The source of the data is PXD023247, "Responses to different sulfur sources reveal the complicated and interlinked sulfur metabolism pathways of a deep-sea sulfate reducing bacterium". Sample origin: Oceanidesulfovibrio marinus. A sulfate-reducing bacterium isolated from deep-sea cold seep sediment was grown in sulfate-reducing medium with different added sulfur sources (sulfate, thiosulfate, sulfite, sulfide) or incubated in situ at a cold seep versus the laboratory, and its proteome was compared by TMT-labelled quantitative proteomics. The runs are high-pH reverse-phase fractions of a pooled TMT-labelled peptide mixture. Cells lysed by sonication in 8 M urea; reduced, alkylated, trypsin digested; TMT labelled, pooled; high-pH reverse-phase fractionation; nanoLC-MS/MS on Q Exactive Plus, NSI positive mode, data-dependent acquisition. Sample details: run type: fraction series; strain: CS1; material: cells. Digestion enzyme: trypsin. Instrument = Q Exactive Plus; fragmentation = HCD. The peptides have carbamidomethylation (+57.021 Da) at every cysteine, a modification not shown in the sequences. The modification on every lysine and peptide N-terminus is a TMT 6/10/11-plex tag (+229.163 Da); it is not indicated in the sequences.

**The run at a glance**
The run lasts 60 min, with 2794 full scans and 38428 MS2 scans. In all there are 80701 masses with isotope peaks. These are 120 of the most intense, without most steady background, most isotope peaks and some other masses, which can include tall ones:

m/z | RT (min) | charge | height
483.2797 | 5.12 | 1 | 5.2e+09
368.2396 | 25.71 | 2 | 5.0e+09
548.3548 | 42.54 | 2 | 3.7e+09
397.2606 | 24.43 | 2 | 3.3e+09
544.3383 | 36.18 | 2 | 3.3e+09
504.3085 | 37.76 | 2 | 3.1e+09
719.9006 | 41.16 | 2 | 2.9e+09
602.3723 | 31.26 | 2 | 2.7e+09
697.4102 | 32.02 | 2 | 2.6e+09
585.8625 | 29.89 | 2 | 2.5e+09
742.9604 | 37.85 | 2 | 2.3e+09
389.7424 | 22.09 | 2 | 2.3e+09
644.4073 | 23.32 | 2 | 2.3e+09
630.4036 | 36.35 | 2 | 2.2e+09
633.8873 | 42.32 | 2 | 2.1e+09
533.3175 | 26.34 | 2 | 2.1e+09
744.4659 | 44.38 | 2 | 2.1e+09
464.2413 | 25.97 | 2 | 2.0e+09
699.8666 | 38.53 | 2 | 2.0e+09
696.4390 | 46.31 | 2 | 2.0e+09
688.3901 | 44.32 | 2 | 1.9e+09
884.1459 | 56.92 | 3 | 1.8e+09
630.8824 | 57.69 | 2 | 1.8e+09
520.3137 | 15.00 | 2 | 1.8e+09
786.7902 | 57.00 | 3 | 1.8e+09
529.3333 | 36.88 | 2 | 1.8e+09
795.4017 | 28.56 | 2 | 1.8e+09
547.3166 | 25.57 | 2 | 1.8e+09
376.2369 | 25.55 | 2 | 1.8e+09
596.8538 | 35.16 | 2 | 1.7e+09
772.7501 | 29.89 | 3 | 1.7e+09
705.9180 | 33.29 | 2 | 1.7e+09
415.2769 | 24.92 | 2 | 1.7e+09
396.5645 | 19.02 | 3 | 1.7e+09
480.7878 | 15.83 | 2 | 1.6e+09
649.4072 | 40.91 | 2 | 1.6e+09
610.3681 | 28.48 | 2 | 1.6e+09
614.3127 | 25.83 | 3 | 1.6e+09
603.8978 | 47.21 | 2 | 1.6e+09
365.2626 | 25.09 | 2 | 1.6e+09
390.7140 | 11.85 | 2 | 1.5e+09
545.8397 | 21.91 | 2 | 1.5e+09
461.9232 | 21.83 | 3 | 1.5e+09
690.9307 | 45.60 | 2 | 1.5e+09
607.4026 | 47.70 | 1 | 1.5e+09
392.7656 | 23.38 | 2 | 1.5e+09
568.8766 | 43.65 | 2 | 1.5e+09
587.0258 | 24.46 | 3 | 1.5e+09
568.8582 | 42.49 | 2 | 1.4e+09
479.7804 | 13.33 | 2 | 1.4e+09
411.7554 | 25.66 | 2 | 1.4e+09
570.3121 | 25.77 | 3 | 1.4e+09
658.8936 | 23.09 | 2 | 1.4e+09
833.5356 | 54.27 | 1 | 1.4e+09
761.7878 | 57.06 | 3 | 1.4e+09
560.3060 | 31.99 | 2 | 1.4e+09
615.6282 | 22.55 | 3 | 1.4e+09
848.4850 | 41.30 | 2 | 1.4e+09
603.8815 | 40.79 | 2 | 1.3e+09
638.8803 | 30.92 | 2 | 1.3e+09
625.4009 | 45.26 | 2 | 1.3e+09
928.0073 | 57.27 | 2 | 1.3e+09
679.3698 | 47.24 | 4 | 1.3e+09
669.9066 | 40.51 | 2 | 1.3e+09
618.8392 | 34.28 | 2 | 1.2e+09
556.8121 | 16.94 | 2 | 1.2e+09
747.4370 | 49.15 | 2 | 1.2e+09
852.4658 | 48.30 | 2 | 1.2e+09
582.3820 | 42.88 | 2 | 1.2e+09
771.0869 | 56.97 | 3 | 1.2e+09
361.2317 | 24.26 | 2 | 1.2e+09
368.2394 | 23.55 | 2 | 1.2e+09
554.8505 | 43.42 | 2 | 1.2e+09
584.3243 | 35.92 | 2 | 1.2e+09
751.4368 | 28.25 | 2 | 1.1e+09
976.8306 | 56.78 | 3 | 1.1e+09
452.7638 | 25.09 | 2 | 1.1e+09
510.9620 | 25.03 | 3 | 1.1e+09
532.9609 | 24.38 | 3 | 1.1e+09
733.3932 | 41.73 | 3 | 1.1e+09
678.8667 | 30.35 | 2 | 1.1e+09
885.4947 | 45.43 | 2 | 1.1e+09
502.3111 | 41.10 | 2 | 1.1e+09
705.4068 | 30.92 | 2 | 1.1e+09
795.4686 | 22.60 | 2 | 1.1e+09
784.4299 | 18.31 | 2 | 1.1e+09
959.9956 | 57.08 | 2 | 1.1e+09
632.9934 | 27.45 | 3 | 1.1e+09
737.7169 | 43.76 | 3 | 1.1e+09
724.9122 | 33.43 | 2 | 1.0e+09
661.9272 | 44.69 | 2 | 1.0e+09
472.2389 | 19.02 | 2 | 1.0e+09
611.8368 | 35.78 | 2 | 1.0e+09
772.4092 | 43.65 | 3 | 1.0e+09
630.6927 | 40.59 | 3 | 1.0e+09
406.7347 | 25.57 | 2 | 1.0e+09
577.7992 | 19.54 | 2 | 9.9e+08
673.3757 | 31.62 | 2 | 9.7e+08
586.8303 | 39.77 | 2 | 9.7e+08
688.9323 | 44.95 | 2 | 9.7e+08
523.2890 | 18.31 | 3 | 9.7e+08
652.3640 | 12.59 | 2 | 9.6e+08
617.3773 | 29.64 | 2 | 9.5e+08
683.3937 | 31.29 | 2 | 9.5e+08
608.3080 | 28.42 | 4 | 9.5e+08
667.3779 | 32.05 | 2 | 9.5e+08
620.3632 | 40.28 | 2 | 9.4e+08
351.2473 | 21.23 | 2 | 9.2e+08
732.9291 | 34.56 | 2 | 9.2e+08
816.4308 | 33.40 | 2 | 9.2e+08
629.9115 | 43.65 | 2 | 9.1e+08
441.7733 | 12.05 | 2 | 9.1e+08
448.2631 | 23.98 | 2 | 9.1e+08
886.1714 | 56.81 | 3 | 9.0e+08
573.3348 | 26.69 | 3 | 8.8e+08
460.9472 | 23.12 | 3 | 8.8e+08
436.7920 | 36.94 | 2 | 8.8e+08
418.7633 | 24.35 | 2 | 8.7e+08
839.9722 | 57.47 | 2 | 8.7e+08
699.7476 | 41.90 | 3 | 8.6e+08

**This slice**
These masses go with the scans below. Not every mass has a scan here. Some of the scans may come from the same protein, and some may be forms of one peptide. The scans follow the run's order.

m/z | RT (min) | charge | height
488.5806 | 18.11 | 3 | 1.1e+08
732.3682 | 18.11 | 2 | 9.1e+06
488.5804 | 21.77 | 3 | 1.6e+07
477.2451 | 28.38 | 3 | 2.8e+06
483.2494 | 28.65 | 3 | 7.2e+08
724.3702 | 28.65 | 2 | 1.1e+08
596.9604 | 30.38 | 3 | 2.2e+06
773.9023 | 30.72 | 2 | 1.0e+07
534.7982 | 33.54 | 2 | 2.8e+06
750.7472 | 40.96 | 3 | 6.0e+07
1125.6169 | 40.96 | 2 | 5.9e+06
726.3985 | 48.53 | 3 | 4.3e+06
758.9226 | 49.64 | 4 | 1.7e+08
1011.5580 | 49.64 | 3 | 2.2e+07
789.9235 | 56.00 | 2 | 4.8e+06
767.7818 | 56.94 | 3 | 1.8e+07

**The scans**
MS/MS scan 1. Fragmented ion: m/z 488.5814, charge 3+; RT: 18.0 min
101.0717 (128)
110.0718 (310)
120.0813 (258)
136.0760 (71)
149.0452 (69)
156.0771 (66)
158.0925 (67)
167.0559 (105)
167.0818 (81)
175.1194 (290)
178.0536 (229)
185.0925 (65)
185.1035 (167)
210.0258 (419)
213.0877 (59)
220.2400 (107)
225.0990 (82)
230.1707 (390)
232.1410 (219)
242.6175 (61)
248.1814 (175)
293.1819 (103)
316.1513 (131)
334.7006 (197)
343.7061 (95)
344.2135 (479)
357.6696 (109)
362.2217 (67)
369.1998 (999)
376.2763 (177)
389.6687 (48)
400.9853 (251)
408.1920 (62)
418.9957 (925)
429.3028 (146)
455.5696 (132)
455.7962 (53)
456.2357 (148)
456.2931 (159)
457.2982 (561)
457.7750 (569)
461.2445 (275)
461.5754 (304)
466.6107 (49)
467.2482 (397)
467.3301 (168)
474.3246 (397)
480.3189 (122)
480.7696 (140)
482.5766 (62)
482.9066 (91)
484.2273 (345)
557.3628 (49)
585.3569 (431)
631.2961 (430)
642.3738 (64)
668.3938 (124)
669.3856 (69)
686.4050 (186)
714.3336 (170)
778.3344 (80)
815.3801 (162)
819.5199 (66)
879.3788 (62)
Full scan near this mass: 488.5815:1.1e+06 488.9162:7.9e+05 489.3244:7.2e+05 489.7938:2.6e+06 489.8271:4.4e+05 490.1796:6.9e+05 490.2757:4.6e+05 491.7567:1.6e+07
Rank 1: NLQTM(+15.99)FDHGR
Certainty: near certain
Marked peaks:
- y1, 175.12
- y2, 232.14
- y3, 369.20
- y3²⁺, 185.10
- y4, 484.23
- y4²⁺, 242.62
- y5, 631.30
- y5²⁺, 316.15
- y6, 778.33
- y6²⁺, 389.67
- y7, 879.38
- b1, 344.21
- b2, 457.30
- b3, 585.36
- b4, 686.41
- y1-NH3, 158.09
- y6-CH4SO, 714.33
- y6-CH4SO²⁺, 357.67
- y7-CH4SO, 815.38
- b4-H2O, 668.39
- a2, 429.30
- a3, 557.36
- precursor-CH4SO³⁺, 467.25
- precursor-H2O³⁺, 482.58
- precursor-NH3³⁺, 482.91
- imm. Q, 101.07
- imm. H, 110.07
- imm. F, 120.08
- cleaved tag, 230.17

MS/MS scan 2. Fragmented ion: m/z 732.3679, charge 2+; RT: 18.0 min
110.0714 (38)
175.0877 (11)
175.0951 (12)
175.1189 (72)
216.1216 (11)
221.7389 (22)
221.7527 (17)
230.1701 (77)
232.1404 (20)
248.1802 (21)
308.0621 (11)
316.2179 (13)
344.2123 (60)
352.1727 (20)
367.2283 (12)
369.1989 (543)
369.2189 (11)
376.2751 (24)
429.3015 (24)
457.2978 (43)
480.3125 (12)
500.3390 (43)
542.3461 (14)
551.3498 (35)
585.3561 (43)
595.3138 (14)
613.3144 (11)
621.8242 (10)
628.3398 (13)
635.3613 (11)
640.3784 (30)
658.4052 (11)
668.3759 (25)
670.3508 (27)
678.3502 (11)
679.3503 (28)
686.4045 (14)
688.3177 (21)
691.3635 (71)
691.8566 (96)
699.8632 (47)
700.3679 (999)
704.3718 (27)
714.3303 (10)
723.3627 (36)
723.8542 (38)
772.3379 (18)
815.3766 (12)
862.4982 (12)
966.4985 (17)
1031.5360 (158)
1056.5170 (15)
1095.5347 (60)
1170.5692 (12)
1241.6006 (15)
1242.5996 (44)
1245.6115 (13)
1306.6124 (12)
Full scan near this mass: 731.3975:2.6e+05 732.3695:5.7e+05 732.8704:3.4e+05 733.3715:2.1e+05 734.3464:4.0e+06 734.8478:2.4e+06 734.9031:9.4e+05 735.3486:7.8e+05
The same neutral mass as scan 1, at another charge and at about the same time. The peaks in common include scan 1's b1, b2, b3, b4, y1, y2 and y3.
Rank 1: NLQTM(+15.99)FDHGR
Certainty: near certain
Marked peaks:
- y1, 175.12
- y2, 232.14
- y3, 369.20
- b1, 344.21
- b2, 457.30
- b3, 585.36
- b4, 686.40
- b7, 1095.53
- y3-NH3, 352.17
- y6-CH4SO, 714.33
- y7-CH4SO, 815.38
- y9-CH4SO, 1056.52
- b7-CH4SO, 1031.54
- a1, 316.22
- a2, 429.30
- a4, 658.41
- precursor-CH4SO²⁺, 700.37
- precursor-H2O²⁺, 723.36
- precursor-NH3²⁺, 723.85
- imm. H, 110.07
- cleaved tag, 230.17

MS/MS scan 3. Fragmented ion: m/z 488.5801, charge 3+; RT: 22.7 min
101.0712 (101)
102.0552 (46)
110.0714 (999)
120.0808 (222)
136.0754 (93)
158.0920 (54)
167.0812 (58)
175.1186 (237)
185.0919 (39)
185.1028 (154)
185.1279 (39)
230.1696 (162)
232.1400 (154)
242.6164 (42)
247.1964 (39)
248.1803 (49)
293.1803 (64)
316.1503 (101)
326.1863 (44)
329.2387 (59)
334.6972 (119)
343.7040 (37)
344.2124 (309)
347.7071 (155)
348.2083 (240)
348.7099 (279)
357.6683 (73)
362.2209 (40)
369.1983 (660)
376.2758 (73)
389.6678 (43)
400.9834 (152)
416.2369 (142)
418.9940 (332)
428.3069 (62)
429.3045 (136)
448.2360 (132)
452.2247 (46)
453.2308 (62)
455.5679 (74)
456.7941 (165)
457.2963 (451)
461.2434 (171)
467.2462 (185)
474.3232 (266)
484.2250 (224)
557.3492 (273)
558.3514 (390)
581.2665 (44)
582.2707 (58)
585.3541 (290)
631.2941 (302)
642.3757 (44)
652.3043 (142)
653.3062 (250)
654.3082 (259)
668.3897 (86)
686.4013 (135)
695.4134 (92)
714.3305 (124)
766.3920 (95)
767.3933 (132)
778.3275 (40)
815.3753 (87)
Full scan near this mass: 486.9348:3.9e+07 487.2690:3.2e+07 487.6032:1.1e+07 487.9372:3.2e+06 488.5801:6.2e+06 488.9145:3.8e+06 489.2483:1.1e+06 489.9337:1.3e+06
Same neutral mass as scan 2, at another charge, but 5 min later. Recurring here: that scan's b1, b2, b3, b4, y1, y2 and y3.
Rank 1: NLQTM(+15.99)FDHGR
Certainty: near certain
Marked peaks:
- y1, 175.12
- y2, 232.14
- y3, 369.20
- y3²⁺, 185.10
- y4, 484.23
- y4²⁺, 242.62
- y5, 631.29
- y5²⁺, 316.15
- y6, 778.33
- y6²⁺, 389.67
- b1, 344.21
- b2, 457.30
- b3, 585.35
- b4, 686.40
- y1-NH3, 158.09
- y6-CH4SO, 714.33
- y6-CH4SO²⁺, 357.67
- y7-CH4SO, 815.38
- b4-H2O, 668.39
- a2, 429.30
- precursor-CH4SO³⁺, 467.25
- imm. Q, 101.07
- imm. H, 110.07
- imm. F, 120.08
- cleaved tag, 230.17

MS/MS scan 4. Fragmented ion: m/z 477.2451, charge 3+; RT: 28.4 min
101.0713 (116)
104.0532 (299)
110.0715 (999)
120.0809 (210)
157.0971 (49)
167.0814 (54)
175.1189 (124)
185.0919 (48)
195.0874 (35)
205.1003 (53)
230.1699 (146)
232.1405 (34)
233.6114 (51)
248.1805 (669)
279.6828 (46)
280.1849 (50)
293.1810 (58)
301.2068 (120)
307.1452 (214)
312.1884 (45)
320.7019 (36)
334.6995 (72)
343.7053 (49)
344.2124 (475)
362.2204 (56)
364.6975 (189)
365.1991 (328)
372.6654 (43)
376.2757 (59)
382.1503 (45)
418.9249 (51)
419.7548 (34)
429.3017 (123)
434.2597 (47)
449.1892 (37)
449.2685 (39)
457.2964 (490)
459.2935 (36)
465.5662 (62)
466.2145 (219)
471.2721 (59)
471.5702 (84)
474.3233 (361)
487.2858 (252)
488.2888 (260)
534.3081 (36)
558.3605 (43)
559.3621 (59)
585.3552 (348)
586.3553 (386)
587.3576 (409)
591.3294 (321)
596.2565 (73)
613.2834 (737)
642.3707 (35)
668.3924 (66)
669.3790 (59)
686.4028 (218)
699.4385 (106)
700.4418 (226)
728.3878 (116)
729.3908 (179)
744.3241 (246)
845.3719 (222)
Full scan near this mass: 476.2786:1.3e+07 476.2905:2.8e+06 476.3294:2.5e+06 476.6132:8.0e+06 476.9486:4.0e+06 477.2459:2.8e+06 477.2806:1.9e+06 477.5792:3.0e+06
Relative to scan 3, this peptide measures about 34.01 Da lighter. The peaks in common include that scan's b1, b2, b3, b4, y1 and y2. Shifted by that mass, divided by the ion's charge: scan 3's y6 to 744.32, y6²⁺ to 372.67.
Rank 1: NLQTMFD(-18.01)HGR
Certainty: very likely
Marked peaks:
- y1, 175.12
- y2, 232.14
- y4, 466.21
- y4²⁺, 233.61
- y5, 613.28
- y5²⁺, 307.15
- y6, 744.32
- y6²⁺, 372.67
- y7, 845.37
- b1, 344.21
- b2, 457.30
- b3, 585.36
- b4, 686.40
- y4-NH3, 449.19
- y5-NH3, 596.26
- b4-H2O, 668.39
- b4-NH3, 669.38
- a2, 429.30
- precursor-NH3³⁺, 471.57
- int(HG), 195.09
- int(FD(-18.01)H), 382.15
- imm. Q, 101.07
- imm. M, 104.05
- imm. H, 110.07
- imm. F, 120.08
- cleaved tag, 230.17

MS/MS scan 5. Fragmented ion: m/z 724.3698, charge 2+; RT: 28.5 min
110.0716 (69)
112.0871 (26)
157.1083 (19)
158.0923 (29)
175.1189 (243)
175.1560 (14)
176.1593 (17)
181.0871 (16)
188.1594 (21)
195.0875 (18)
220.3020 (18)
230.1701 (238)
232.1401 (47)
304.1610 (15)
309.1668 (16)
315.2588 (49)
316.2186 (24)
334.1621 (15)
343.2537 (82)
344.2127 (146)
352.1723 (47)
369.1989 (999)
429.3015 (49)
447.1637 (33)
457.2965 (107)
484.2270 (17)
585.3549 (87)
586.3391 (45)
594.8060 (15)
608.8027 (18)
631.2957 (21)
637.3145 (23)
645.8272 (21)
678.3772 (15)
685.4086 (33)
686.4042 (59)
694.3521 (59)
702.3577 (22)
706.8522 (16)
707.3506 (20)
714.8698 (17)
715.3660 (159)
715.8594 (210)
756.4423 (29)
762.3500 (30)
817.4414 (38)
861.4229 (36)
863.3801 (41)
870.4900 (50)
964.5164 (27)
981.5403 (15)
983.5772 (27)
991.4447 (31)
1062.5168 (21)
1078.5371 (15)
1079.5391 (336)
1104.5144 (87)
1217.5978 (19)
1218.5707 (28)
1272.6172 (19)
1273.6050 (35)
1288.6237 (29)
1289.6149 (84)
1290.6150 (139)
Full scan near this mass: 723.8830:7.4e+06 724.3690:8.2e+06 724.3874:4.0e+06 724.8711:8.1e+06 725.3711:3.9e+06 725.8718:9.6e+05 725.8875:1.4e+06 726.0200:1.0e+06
Against scan 3, the neutral mass is about 15.99 Da lighter. The peaks in common include that scan's b2, b3, b4, y1, y2, y3, y4 and y5.
Rank 1: NLQTMFDHGR
Certainty: near certain
Marked peaks:
- y1, 175.12
- y2, 232.14
- y3, 369.20
- y4, 484.23
- y5, 631.30
- y7, 863.38
- y8, 991.44
- y9, 1104.51
- b1, 344.21
- b2, 457.30
- b3, 585.35
- b4, 686.40
- b5, 817.44
- b6, 964.52
- b7, 1079.54
- b8²⁺, 608.80
- b9, 1273.61
- b9²⁺, 637.31
- y1-H2O, 157.11
- y1-NH3, 158.09
- y3-NH3, 352.17
- b7-NH3, 1062.52
- a1, 316.22
- a2, 429.30
- precursor-H2O²⁺, 715.37
- precursor-NH3²⁺, 715.86
- int(HG), 195.09
- imm. H, 110.07
- imm. R-NH3, 112.09
- cleaved tag, 230.17

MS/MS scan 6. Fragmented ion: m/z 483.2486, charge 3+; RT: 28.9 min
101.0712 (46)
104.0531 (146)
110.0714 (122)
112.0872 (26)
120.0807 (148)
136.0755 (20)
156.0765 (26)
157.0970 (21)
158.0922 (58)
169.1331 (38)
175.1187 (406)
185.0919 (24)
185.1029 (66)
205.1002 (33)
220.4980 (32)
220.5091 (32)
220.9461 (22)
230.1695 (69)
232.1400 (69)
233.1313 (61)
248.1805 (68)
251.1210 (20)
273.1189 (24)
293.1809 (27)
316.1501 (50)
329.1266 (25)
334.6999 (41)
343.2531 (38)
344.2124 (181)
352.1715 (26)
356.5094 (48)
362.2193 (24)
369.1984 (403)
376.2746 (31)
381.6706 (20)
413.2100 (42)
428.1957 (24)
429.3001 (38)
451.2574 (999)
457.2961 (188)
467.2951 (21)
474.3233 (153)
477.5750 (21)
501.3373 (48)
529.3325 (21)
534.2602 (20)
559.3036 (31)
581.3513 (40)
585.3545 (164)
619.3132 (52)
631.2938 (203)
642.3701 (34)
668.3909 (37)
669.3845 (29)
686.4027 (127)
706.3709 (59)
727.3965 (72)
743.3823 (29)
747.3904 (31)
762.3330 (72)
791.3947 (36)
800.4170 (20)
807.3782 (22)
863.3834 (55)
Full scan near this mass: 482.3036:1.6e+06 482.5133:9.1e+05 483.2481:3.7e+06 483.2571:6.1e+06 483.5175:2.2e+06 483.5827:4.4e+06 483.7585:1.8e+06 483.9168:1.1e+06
Same neutral mass as scan 5, at another charge and at about the same time. Shared peaks include that scan's b2, b3, b4, y1, y2, y3, y5 and y7.
Rank 1: NLQTMFDHGR
Certainty: near certain
Marked peaks:
- y1, 175.12
- y2, 232.14
- y3, 369.20
- y3²⁺, 185.10
- y5, 631.29
- y5²⁺, 316.15
- y6, 762.33
- y6²⁺, 381.67
- y7, 863.38
- b1, 344.21
- b2, 457.30
- b3, 585.35
- b4, 686.40
- y1-NH3, 158.09
- y3-NH3, 352.17
- b4-H2O, 668.39
- b5-NH3, 800.42
- a2, 429.30
- precursor-NH3³⁺, 477.58
- imm. Q, 101.07
- imm. M, 104.05
- imm. H, 110.07
- imm. R-NH3, 112.09
- imm. F, 120.08
- cleaved tag, 230.17

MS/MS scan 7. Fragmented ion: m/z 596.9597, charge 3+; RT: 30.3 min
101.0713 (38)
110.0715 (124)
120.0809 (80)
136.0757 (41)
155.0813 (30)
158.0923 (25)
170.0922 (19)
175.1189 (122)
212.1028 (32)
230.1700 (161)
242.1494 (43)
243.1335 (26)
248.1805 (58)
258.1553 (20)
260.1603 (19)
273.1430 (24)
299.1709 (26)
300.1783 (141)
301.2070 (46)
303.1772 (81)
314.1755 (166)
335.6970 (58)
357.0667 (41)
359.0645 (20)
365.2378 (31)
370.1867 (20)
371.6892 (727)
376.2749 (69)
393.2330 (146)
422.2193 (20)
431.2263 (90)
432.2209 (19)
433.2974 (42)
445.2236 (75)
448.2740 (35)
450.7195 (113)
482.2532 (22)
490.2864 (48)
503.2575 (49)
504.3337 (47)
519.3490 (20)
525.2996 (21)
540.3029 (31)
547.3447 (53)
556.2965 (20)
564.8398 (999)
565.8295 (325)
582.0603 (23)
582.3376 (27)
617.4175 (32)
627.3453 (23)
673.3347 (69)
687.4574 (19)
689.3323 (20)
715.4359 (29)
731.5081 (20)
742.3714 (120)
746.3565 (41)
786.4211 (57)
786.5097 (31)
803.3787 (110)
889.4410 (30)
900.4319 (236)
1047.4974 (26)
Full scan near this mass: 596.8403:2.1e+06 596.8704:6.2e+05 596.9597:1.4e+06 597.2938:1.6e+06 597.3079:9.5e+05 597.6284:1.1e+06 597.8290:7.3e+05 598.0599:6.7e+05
Rank 1: YPHDFPGGWAEQR
Certainty: near certain
Marked peaks:
- y1, 175.12
- y2, 303.18
- y3, 432.22
- y4, 503.26
- y5, 689.33
- y6, 746.36
- y7, 803.38
- y8, 900.43
- y8²⁺, 450.72
- y9, 1047.50
- b1, 393.23
- b2, 490.29
- b3, 627.35
- b3²⁺, 314.18
- b4, 742.37
- b4²⁺, 371.69
- b5, 889.44
- b5²⁺, 445.22
- y1-NH3, 158.09
- a1, 365.24
- int(PG), 155.08
- int(PGG), 212.10
- imm. Q, 101.07
- imm. H, 110.07
- imm. F, 120.08
- imm. Y, 136.08
- cleaved tag, 230.17

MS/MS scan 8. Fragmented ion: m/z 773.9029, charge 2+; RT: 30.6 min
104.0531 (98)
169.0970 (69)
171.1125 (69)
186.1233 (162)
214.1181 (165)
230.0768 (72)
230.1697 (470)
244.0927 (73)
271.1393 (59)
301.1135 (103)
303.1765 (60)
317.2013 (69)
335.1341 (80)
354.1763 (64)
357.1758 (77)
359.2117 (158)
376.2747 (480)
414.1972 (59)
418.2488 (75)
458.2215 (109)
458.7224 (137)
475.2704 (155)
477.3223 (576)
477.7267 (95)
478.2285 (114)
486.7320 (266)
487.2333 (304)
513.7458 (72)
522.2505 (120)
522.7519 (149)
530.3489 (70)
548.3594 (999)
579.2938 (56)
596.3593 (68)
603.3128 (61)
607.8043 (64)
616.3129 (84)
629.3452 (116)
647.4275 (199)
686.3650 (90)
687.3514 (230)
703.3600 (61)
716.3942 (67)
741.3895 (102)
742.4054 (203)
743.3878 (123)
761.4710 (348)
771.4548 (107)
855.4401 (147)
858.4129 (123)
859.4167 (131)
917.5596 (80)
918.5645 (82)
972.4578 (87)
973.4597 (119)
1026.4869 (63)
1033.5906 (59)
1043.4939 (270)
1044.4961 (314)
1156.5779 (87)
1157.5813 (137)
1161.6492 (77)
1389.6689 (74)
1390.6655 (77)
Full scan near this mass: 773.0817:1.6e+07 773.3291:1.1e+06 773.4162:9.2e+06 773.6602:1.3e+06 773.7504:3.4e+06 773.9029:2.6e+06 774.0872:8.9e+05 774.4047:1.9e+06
Rank 1: EWGYGEGYK
Certainty: very likely
Marked peaks:
- y1, 376.27
- y3, 596.36
- b1, 359.21
- cleaved tag, 230.17
Likely also present: STGPGGGDGGALGADGVNVATK, charge 3, m/z 772.75; its peaks: b2 418.25, b3 475.27, y2 477.32, y3 548.36, b5 629.35, y4 647.43, b6 686.37, b7 743.39, y5 761.47, b8 858.41, y7 917.56, b10 972.46, b11 1043.49, b12 1156.58

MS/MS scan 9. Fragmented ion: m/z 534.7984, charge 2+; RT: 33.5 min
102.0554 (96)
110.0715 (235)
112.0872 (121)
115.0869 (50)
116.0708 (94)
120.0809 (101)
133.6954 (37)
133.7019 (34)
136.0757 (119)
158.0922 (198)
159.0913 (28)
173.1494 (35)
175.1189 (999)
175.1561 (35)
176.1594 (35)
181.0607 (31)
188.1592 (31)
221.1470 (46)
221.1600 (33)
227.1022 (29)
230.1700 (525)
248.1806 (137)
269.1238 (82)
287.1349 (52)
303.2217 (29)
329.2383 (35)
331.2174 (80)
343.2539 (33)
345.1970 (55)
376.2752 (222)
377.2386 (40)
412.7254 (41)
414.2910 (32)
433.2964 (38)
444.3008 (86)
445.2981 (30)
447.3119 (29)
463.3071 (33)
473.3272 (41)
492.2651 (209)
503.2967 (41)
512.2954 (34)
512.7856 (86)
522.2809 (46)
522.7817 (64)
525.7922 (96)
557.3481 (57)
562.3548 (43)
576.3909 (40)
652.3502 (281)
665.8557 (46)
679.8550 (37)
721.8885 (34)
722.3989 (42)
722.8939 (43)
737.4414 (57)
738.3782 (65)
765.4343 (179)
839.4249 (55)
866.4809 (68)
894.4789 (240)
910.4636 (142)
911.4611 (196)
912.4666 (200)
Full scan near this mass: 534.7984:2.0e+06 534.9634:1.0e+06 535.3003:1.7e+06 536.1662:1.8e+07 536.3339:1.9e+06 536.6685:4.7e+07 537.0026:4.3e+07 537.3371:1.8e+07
Rank 1: unassigned

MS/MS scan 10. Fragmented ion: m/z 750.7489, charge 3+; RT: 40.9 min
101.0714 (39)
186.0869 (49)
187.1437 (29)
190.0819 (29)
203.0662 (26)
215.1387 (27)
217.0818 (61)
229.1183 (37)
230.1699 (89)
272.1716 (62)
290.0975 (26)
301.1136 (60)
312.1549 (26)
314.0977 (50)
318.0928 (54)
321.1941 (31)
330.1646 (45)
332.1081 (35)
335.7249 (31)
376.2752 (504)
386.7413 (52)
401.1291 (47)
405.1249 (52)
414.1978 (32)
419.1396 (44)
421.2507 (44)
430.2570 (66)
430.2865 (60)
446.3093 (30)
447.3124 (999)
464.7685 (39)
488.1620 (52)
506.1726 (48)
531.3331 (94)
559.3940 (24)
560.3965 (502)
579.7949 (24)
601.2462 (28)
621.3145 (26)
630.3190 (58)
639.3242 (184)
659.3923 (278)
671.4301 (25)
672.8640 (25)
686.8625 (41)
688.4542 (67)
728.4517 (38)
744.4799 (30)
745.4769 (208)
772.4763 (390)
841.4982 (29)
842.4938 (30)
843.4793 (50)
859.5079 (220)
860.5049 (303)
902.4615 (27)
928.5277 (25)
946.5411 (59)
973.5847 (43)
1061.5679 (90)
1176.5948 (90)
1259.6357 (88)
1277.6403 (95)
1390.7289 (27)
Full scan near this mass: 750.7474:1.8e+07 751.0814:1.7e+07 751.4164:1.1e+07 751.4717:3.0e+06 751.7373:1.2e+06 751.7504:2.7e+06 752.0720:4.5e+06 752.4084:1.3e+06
Rank 1: SLTQLSSDDTLDGQLAK
Certainty: near certain
Marked peaks:
- y1, 376.28
- y2, 447.31
- y3, 560.40
- y4, 688.45
- y5, 745.48
- y6, 860.50
- y7, 973.58
- b2, 430.29
- b3, 531.33
- b4, 659.39
- b5, 772.48
- b6, 859.51
- b7, 946.54
- b8, 1061.57
- b9, 1176.59
- b10, 1277.64
- b11, 1390.73
- y4-NH3, 671.43
- y5-NH3, 728.45
- y6-NH3, 843.48
- y15-NH3²⁺, 902.46
- b6-H2O, 841.50
- b7-H2O, 928.53
- b10-H2O, 1259.64
- a5, 744.48
- int(GQ), 186.09
- int(LT-CO), 187.14
- int(SD), 203.07
- int(LT), 215.14
- int(DT), 217.08
- int(LD), 229.12
- int(SSD), 290.10
- int(DGQ), 301.11
- int(DTL-H2O), 312.15
- int(DDT-H2O), 314.10
- int(SDD), 318.09
- int(DTL), 330.16
- int(DDT), 332.11
- int(SSDD), 405.12
- int(LDGQ), 414.20
- int(SDDT), 419.14
- imm. Q, 101.07
- cleaved tag, 230.17

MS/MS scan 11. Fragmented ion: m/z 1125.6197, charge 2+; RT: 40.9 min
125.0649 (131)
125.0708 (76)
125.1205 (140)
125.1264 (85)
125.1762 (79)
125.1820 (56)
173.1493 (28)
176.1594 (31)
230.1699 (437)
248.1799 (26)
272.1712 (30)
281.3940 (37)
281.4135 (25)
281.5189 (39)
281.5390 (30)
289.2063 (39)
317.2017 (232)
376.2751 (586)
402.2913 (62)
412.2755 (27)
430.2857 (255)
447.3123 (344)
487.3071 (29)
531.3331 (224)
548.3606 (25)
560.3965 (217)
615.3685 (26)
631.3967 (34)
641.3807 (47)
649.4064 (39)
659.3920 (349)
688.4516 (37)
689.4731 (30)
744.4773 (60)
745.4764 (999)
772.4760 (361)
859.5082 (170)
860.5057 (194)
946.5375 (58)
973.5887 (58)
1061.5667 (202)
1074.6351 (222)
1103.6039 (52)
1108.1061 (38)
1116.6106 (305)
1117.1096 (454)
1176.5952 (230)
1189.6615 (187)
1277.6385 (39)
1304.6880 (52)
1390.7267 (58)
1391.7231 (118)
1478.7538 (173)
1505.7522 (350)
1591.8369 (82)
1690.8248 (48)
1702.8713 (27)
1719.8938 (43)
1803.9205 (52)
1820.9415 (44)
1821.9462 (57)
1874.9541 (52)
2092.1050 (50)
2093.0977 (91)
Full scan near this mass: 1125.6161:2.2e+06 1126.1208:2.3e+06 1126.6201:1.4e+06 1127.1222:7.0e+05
The same neutral mass as scan 10, in a different charge state and at about the same time. The peaks in common include scan 10's b11, y1, y2, y3, y4, y5, y6 and y7.
Rank 1: SLTQLSSDDTLDGQLAK
Certainty: near certain
Marked peaks:
- y1, 376.28
- y2, 447.31
- y3, 560.40
- y4, 688.45
- y5, 745.48
- y6, 860.51
- y7, 973.59
- y8, 1074.64
- y9, 1189.66
- y10, 1304.69
- y11, 1391.72
- y12, 1478.75
- y13, 1591.84
- y14, 1719.89
- y15, 1820.94
- b1, 317.20
- b2, 430.29
- b3, 531.33
- b4, 659.39
- b5, 772.48
- b6, 859.51
- b7, 946.54
- b8, 1061.57
- b9, 1176.60
- b10, 1277.64
- b11, 1390.73
- b12, 1505.75
- b14, 1690.82
- b15, 1803.92
- b16, 1874.95
- y14-NH3, 1702.87
- b2-H2O, 412.28
- b4-H2O, 641.38
- a1, 289.21
- a2, 402.29
- a4, 631.40
- a5, 744.48
- precursor-H2O²⁺, 1116.61
- precursor-NH3²⁺, 1117.11
- cleaved tag, 230.17
- y15 M+1, 1821.95

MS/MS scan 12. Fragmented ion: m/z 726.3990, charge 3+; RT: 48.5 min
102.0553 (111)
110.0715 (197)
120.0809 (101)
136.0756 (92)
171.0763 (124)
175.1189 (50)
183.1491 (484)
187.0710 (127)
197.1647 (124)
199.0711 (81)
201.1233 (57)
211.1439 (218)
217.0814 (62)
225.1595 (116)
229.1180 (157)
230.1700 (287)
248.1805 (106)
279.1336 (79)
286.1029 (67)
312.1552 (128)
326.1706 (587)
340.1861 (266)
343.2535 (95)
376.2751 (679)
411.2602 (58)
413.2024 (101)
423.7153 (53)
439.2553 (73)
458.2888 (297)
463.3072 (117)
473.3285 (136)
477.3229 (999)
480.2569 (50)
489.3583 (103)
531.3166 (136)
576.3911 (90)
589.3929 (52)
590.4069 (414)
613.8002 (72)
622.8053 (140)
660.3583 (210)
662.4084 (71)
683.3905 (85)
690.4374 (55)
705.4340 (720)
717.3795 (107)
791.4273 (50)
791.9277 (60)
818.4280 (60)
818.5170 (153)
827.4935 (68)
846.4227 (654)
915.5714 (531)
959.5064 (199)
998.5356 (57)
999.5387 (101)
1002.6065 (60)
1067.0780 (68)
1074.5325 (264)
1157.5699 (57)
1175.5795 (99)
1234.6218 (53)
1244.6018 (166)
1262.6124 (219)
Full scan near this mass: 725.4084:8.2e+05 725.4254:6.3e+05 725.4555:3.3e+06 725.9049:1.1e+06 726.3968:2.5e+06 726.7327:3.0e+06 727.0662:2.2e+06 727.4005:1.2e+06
Rank 1: IGMEGELDTSPIDITK
Certainty: near certain
Marked peaks:
- y1, 376.28
- y2, 477.32
- y3, 590.41
- y4, 705.43
- y5, 818.52
- y6, 915.57
- y6²⁺, 458.29
- y7, 1002.61
- b1, 343.25
- b3, 531.32
- b4, 660.36
- b5, 717.38
- b6, 846.42
- b7, 959.51
- b8, 1074.53
- b9, 1175.58
- b10, 1262.61
- b9-H2O, 1157.57
- b10-H2O, 1244.60
- a6, 818.43
- a10, 1234.62
- int(PI-CO), 183.15
- int(EG), 187.07
- int(DT-H2O), 199.07
- int(LD-CO), 201.12
- int(PI), 211.14
- int(DT), 217.08
- int(LD), 229.12
- int(PID), 326.17
- int(SPID), 413.20
- int(PIDI), 439.26
- imm. E, 102.06
- cleaved tag, 230.17

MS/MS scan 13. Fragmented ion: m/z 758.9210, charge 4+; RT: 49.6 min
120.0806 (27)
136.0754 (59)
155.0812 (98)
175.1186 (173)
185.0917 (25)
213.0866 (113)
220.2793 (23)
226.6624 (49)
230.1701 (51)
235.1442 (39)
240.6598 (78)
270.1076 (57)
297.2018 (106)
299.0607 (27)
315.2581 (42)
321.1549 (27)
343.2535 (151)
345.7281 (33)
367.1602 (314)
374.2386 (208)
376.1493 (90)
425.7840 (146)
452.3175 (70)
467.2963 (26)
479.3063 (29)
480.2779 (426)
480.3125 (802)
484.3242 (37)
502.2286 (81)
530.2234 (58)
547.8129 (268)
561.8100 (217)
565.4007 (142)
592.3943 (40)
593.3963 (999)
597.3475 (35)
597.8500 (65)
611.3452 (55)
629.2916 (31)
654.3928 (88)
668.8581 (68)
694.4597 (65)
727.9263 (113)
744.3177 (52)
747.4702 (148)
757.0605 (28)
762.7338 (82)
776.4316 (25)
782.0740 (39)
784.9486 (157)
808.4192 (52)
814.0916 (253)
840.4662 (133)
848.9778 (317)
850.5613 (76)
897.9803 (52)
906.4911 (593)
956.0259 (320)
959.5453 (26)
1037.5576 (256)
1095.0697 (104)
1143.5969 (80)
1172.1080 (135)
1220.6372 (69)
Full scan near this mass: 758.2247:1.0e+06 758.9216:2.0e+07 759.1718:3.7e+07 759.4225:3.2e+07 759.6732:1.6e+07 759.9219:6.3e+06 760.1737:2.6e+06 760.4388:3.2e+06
Rank 1: LHLPGPDYVDQNFLQTDRPIPVIR
Certainty: near certain
Marked peaks:
- y1, 175.12
- y4, 484.32
- y6, 694.46
- y7, 850.56
- y7²⁺, 425.78
- y10²⁺, 597.85
- y11²⁺, 654.39
- y12²⁺, 727.93
- y13²⁺, 784.95
- y14²⁺, 848.98
- y15²⁺, 906.49
- y16²⁺, 956.03
- y17²⁺, 1037.56
- y18²⁺, 1095.07
- y19²⁺, 1143.60
- y19³⁺, 762.73
- y20²⁺, 1172.11
- y21²⁺, 1220.64
- y21³⁺, 814.09
- b1, 343.25
- b2, 480.31
- b2²⁺, 240.66
- b3, 593.40
- b3²⁺, 297.20
- b4²⁺, 345.73
- b5, 747.47
- b5²⁺, 374.24
- b7, 959.55
- b7²⁺, 480.28
- b8²⁺, 561.81
- b9²⁺, 611.35
- b10²⁺, 668.86
- y4-NH3, 467.30
- y13-NH3²⁺, 776.43
- y14-NH3²⁺, 840.47
- y15-NH3²⁺, 897.98
- a1, 315.26
- a2, 452.32
- a3, 565.40
- int(PG), 155.08
- int(PD-CO), 185.09
- int(PD), 213.09
- int(GPD), 270.11
- int(PGPD), 367.16
- int(PDY), 376.15
- int(PGPDY), 530.22
- int(PGPDYV), 629.29
- imm. F, 120.08
- imm. Y, 136.08
- cleaved tag, 230.17

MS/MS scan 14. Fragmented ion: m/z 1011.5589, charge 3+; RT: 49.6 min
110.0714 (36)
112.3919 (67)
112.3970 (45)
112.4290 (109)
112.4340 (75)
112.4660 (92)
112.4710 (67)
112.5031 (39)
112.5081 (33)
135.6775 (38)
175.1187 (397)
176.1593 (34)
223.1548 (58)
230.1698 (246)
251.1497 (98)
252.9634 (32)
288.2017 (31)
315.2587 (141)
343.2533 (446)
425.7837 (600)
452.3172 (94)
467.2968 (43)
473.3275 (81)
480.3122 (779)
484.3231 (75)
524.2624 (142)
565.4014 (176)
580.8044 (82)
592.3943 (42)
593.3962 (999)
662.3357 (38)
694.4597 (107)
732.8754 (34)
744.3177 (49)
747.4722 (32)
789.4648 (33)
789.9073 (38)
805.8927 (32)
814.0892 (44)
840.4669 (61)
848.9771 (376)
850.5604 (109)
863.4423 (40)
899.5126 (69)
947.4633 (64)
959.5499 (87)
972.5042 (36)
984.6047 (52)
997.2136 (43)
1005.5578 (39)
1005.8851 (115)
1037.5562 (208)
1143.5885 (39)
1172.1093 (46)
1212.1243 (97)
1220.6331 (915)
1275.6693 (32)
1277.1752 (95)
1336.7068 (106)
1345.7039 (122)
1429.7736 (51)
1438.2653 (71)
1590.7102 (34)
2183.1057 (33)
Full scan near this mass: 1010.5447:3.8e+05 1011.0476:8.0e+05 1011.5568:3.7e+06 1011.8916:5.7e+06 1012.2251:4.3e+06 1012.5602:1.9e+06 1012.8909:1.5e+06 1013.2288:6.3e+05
Same neutral mass as scan 13, in a different charge state and at about the same time. Shared peaks include scan 13's y7, y7²⁺, y14²⁺, y17²⁺, y19²⁺, y20²⁺, y21²⁺ and y21³⁺.
Rank 1: LHLPGPDYVDQNFLQTDRPIPVIR
Certainty: near certain
Marked peaks:
- y1, 175.12
- y2, 288.20
- y4, 484.32
- y6, 694.46
- y7, 850.56
- y7²⁺, 425.78
- y14²⁺, 848.98
- y17²⁺, 1037.56
- y19²⁺, 1143.59
- y20²⁺, 1172.11
- y21²⁺, 1220.63
- y21³⁺, 814.09
- y22²⁺, 1277.18
- y23²⁺, 1345.70
- b1, 343.25
- b2, 480.31
- b3, 593.40
- b5, 747.47
- b7, 959.55
- b10, 1336.71
- b12²⁺, 789.91
- b13²⁺, 863.44
- b17, 2183.11
- b23²⁺, 1429.77
- y4-NH3, 467.30
- y14-NH3²⁺, 840.47
- y21-NH3²⁺, 1212.12
- a1, 315.26
- a2, 452.32
- a3, 565.40
- precursor-H2O³⁺, 1005.56
- precursor-NH3³⁺, 1005.89
- int(HL-CO), 223.15
- int(HL), 251.15
- imm. H, 110.07
- cleaved tag, 230.17

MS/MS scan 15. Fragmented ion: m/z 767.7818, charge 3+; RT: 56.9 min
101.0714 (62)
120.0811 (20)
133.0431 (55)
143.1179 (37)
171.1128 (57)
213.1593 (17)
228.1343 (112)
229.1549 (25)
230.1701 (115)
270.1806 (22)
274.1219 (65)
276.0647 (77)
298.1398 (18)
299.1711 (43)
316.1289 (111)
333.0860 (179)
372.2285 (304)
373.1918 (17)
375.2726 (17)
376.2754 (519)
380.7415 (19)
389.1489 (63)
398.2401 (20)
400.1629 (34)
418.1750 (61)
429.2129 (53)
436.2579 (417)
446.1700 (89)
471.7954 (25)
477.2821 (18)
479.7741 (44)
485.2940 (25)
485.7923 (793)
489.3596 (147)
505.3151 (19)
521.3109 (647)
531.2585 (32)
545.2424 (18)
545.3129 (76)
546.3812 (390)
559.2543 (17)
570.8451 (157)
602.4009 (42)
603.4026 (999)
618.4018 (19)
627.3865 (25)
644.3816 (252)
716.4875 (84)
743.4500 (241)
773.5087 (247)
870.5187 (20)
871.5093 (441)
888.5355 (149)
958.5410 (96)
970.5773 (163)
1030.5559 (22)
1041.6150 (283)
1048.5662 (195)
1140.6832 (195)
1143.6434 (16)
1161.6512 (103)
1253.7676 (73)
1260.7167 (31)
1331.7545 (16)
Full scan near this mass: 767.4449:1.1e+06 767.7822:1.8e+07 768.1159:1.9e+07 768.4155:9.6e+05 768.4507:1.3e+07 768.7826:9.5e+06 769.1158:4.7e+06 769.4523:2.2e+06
Rank 1: LSDVVQVAVLCDGIGGLK
Certainty: near certain
Marked peaks:
- y1, 376.28
- y2, 489.36
- y3, 546.38
- y4, 603.40
- y5, 716.49
- y6, 773.51
- y7, 888.54
- y8, 1048.57
- y9, 1161.65
- y10, 1260.72
- y11, 1331.75
- b3, 545.31
- b4, 644.38
- b5, 743.45
- b6, 871.51
- b7, 970.58
- b8, 1041.62
- b9, 1140.68
- b10, 1253.77
- y7-H2O, 870.52
- y7-NH3²⁺, 436.26
- y8-H2O, 1030.56
- y9-H2O, 1143.64
- int(VA-CO), 143.12
- int(VA), 171.11
- int(VL), 213.16
- int(VQ), 228.13
- int(VAV), 270.18
- int(LC), 274.12
- int(CD), 276.06
- int(QVA), 299.17
- int(CDG), 333.09
- int(VLC), 373.19
- int(LCD), 389.15
- int(VQVA), 398.24
- int(LCDG), 446.17
- imm. Q, 101.07
- imm. C(cam), 133.04
- cleaved tag, 230.17

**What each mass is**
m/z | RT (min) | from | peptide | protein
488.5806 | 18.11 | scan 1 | NLQTM(+15.99)FDHGR | fructose-bisphosphate aldolase (A0ABX6NJE4)
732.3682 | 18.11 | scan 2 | NLQTM(+15.99)FDHGR | fructose-bisphosphate aldolase (A0ABX6NJE4)
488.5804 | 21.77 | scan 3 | NLQTM(+15.99)FDHGR | fructose-bisphosphate aldolase (A0ABX6NJE4)
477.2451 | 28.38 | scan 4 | NLQTMFD(-18.01)HGR | fructose-bisphosphate aldolase (A0ABX6NJE4)
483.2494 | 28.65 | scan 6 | NLQTMFDHGR | fructose-bisphosphate aldolase (A0ABX6NJE4)
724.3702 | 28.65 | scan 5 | NLQTMFDHGR | fructose-bisphosphate aldolase (A0ABX6NJE4)
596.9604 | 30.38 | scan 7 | YPHDFPGGWAEQR | Replication-associated recombination protein A (A0ABX6NNF1)
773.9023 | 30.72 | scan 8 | EWGYGEGYK | Replication-associated recombination protein A (A0ABX6NNF1)
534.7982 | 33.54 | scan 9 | not assigned | -
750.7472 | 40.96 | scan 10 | SLTQLSSDDTLDGQLAK | PPM-type phosphatase domain-containing protein (A0ABX6NHG9)
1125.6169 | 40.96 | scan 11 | SLTQLSSDDTLDGQLAK | PPM-type phosphatase domain-containing protein (A0ABX6NHG9)
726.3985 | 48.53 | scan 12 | IGMEGELDTSPIDITK | PPM-type phosphatase domain-containing protein (A0ABX6NHG9)
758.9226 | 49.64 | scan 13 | LHLPGPDYVDQNFLQTDRPIPVIR | fructose-bisphosphate aldolase (A0ABX6NJE4)
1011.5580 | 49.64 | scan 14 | LHLPGPDYVDQNFLQTDRPIPVIR | fructose-bisphosphate aldolase (A0ABX6NJE4)
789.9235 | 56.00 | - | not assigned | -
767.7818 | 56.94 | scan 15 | LSDVVQVAVLCDGIGGLK | PPM-type phosphatase domain-containing protein (A0ABX6NHG9)

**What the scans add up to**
- Scans 1, 2, 3, 4, 5, 6, 13 and 14: 2 peptides of fructose-bisphosphate aldolase (E8L03_18205, A0ABX6NJE4). These scans cover residues 29-62 of its 350 residues.
- Scans 7 and 8: 2 peptides of Replication-associated recombination protein A (E8L03_03940, A0ABX6NNF1). These scans cover residues 352-373 of its 406 residues.
- Scans 10, 11, 12 and 15: 3 peptides of PPM-type phosphatase domain-containing protein (E8L03_11380, A0ABX6NHG9). These scans cover residues 60-77, 157-173 and 192-207 of its 361 residues.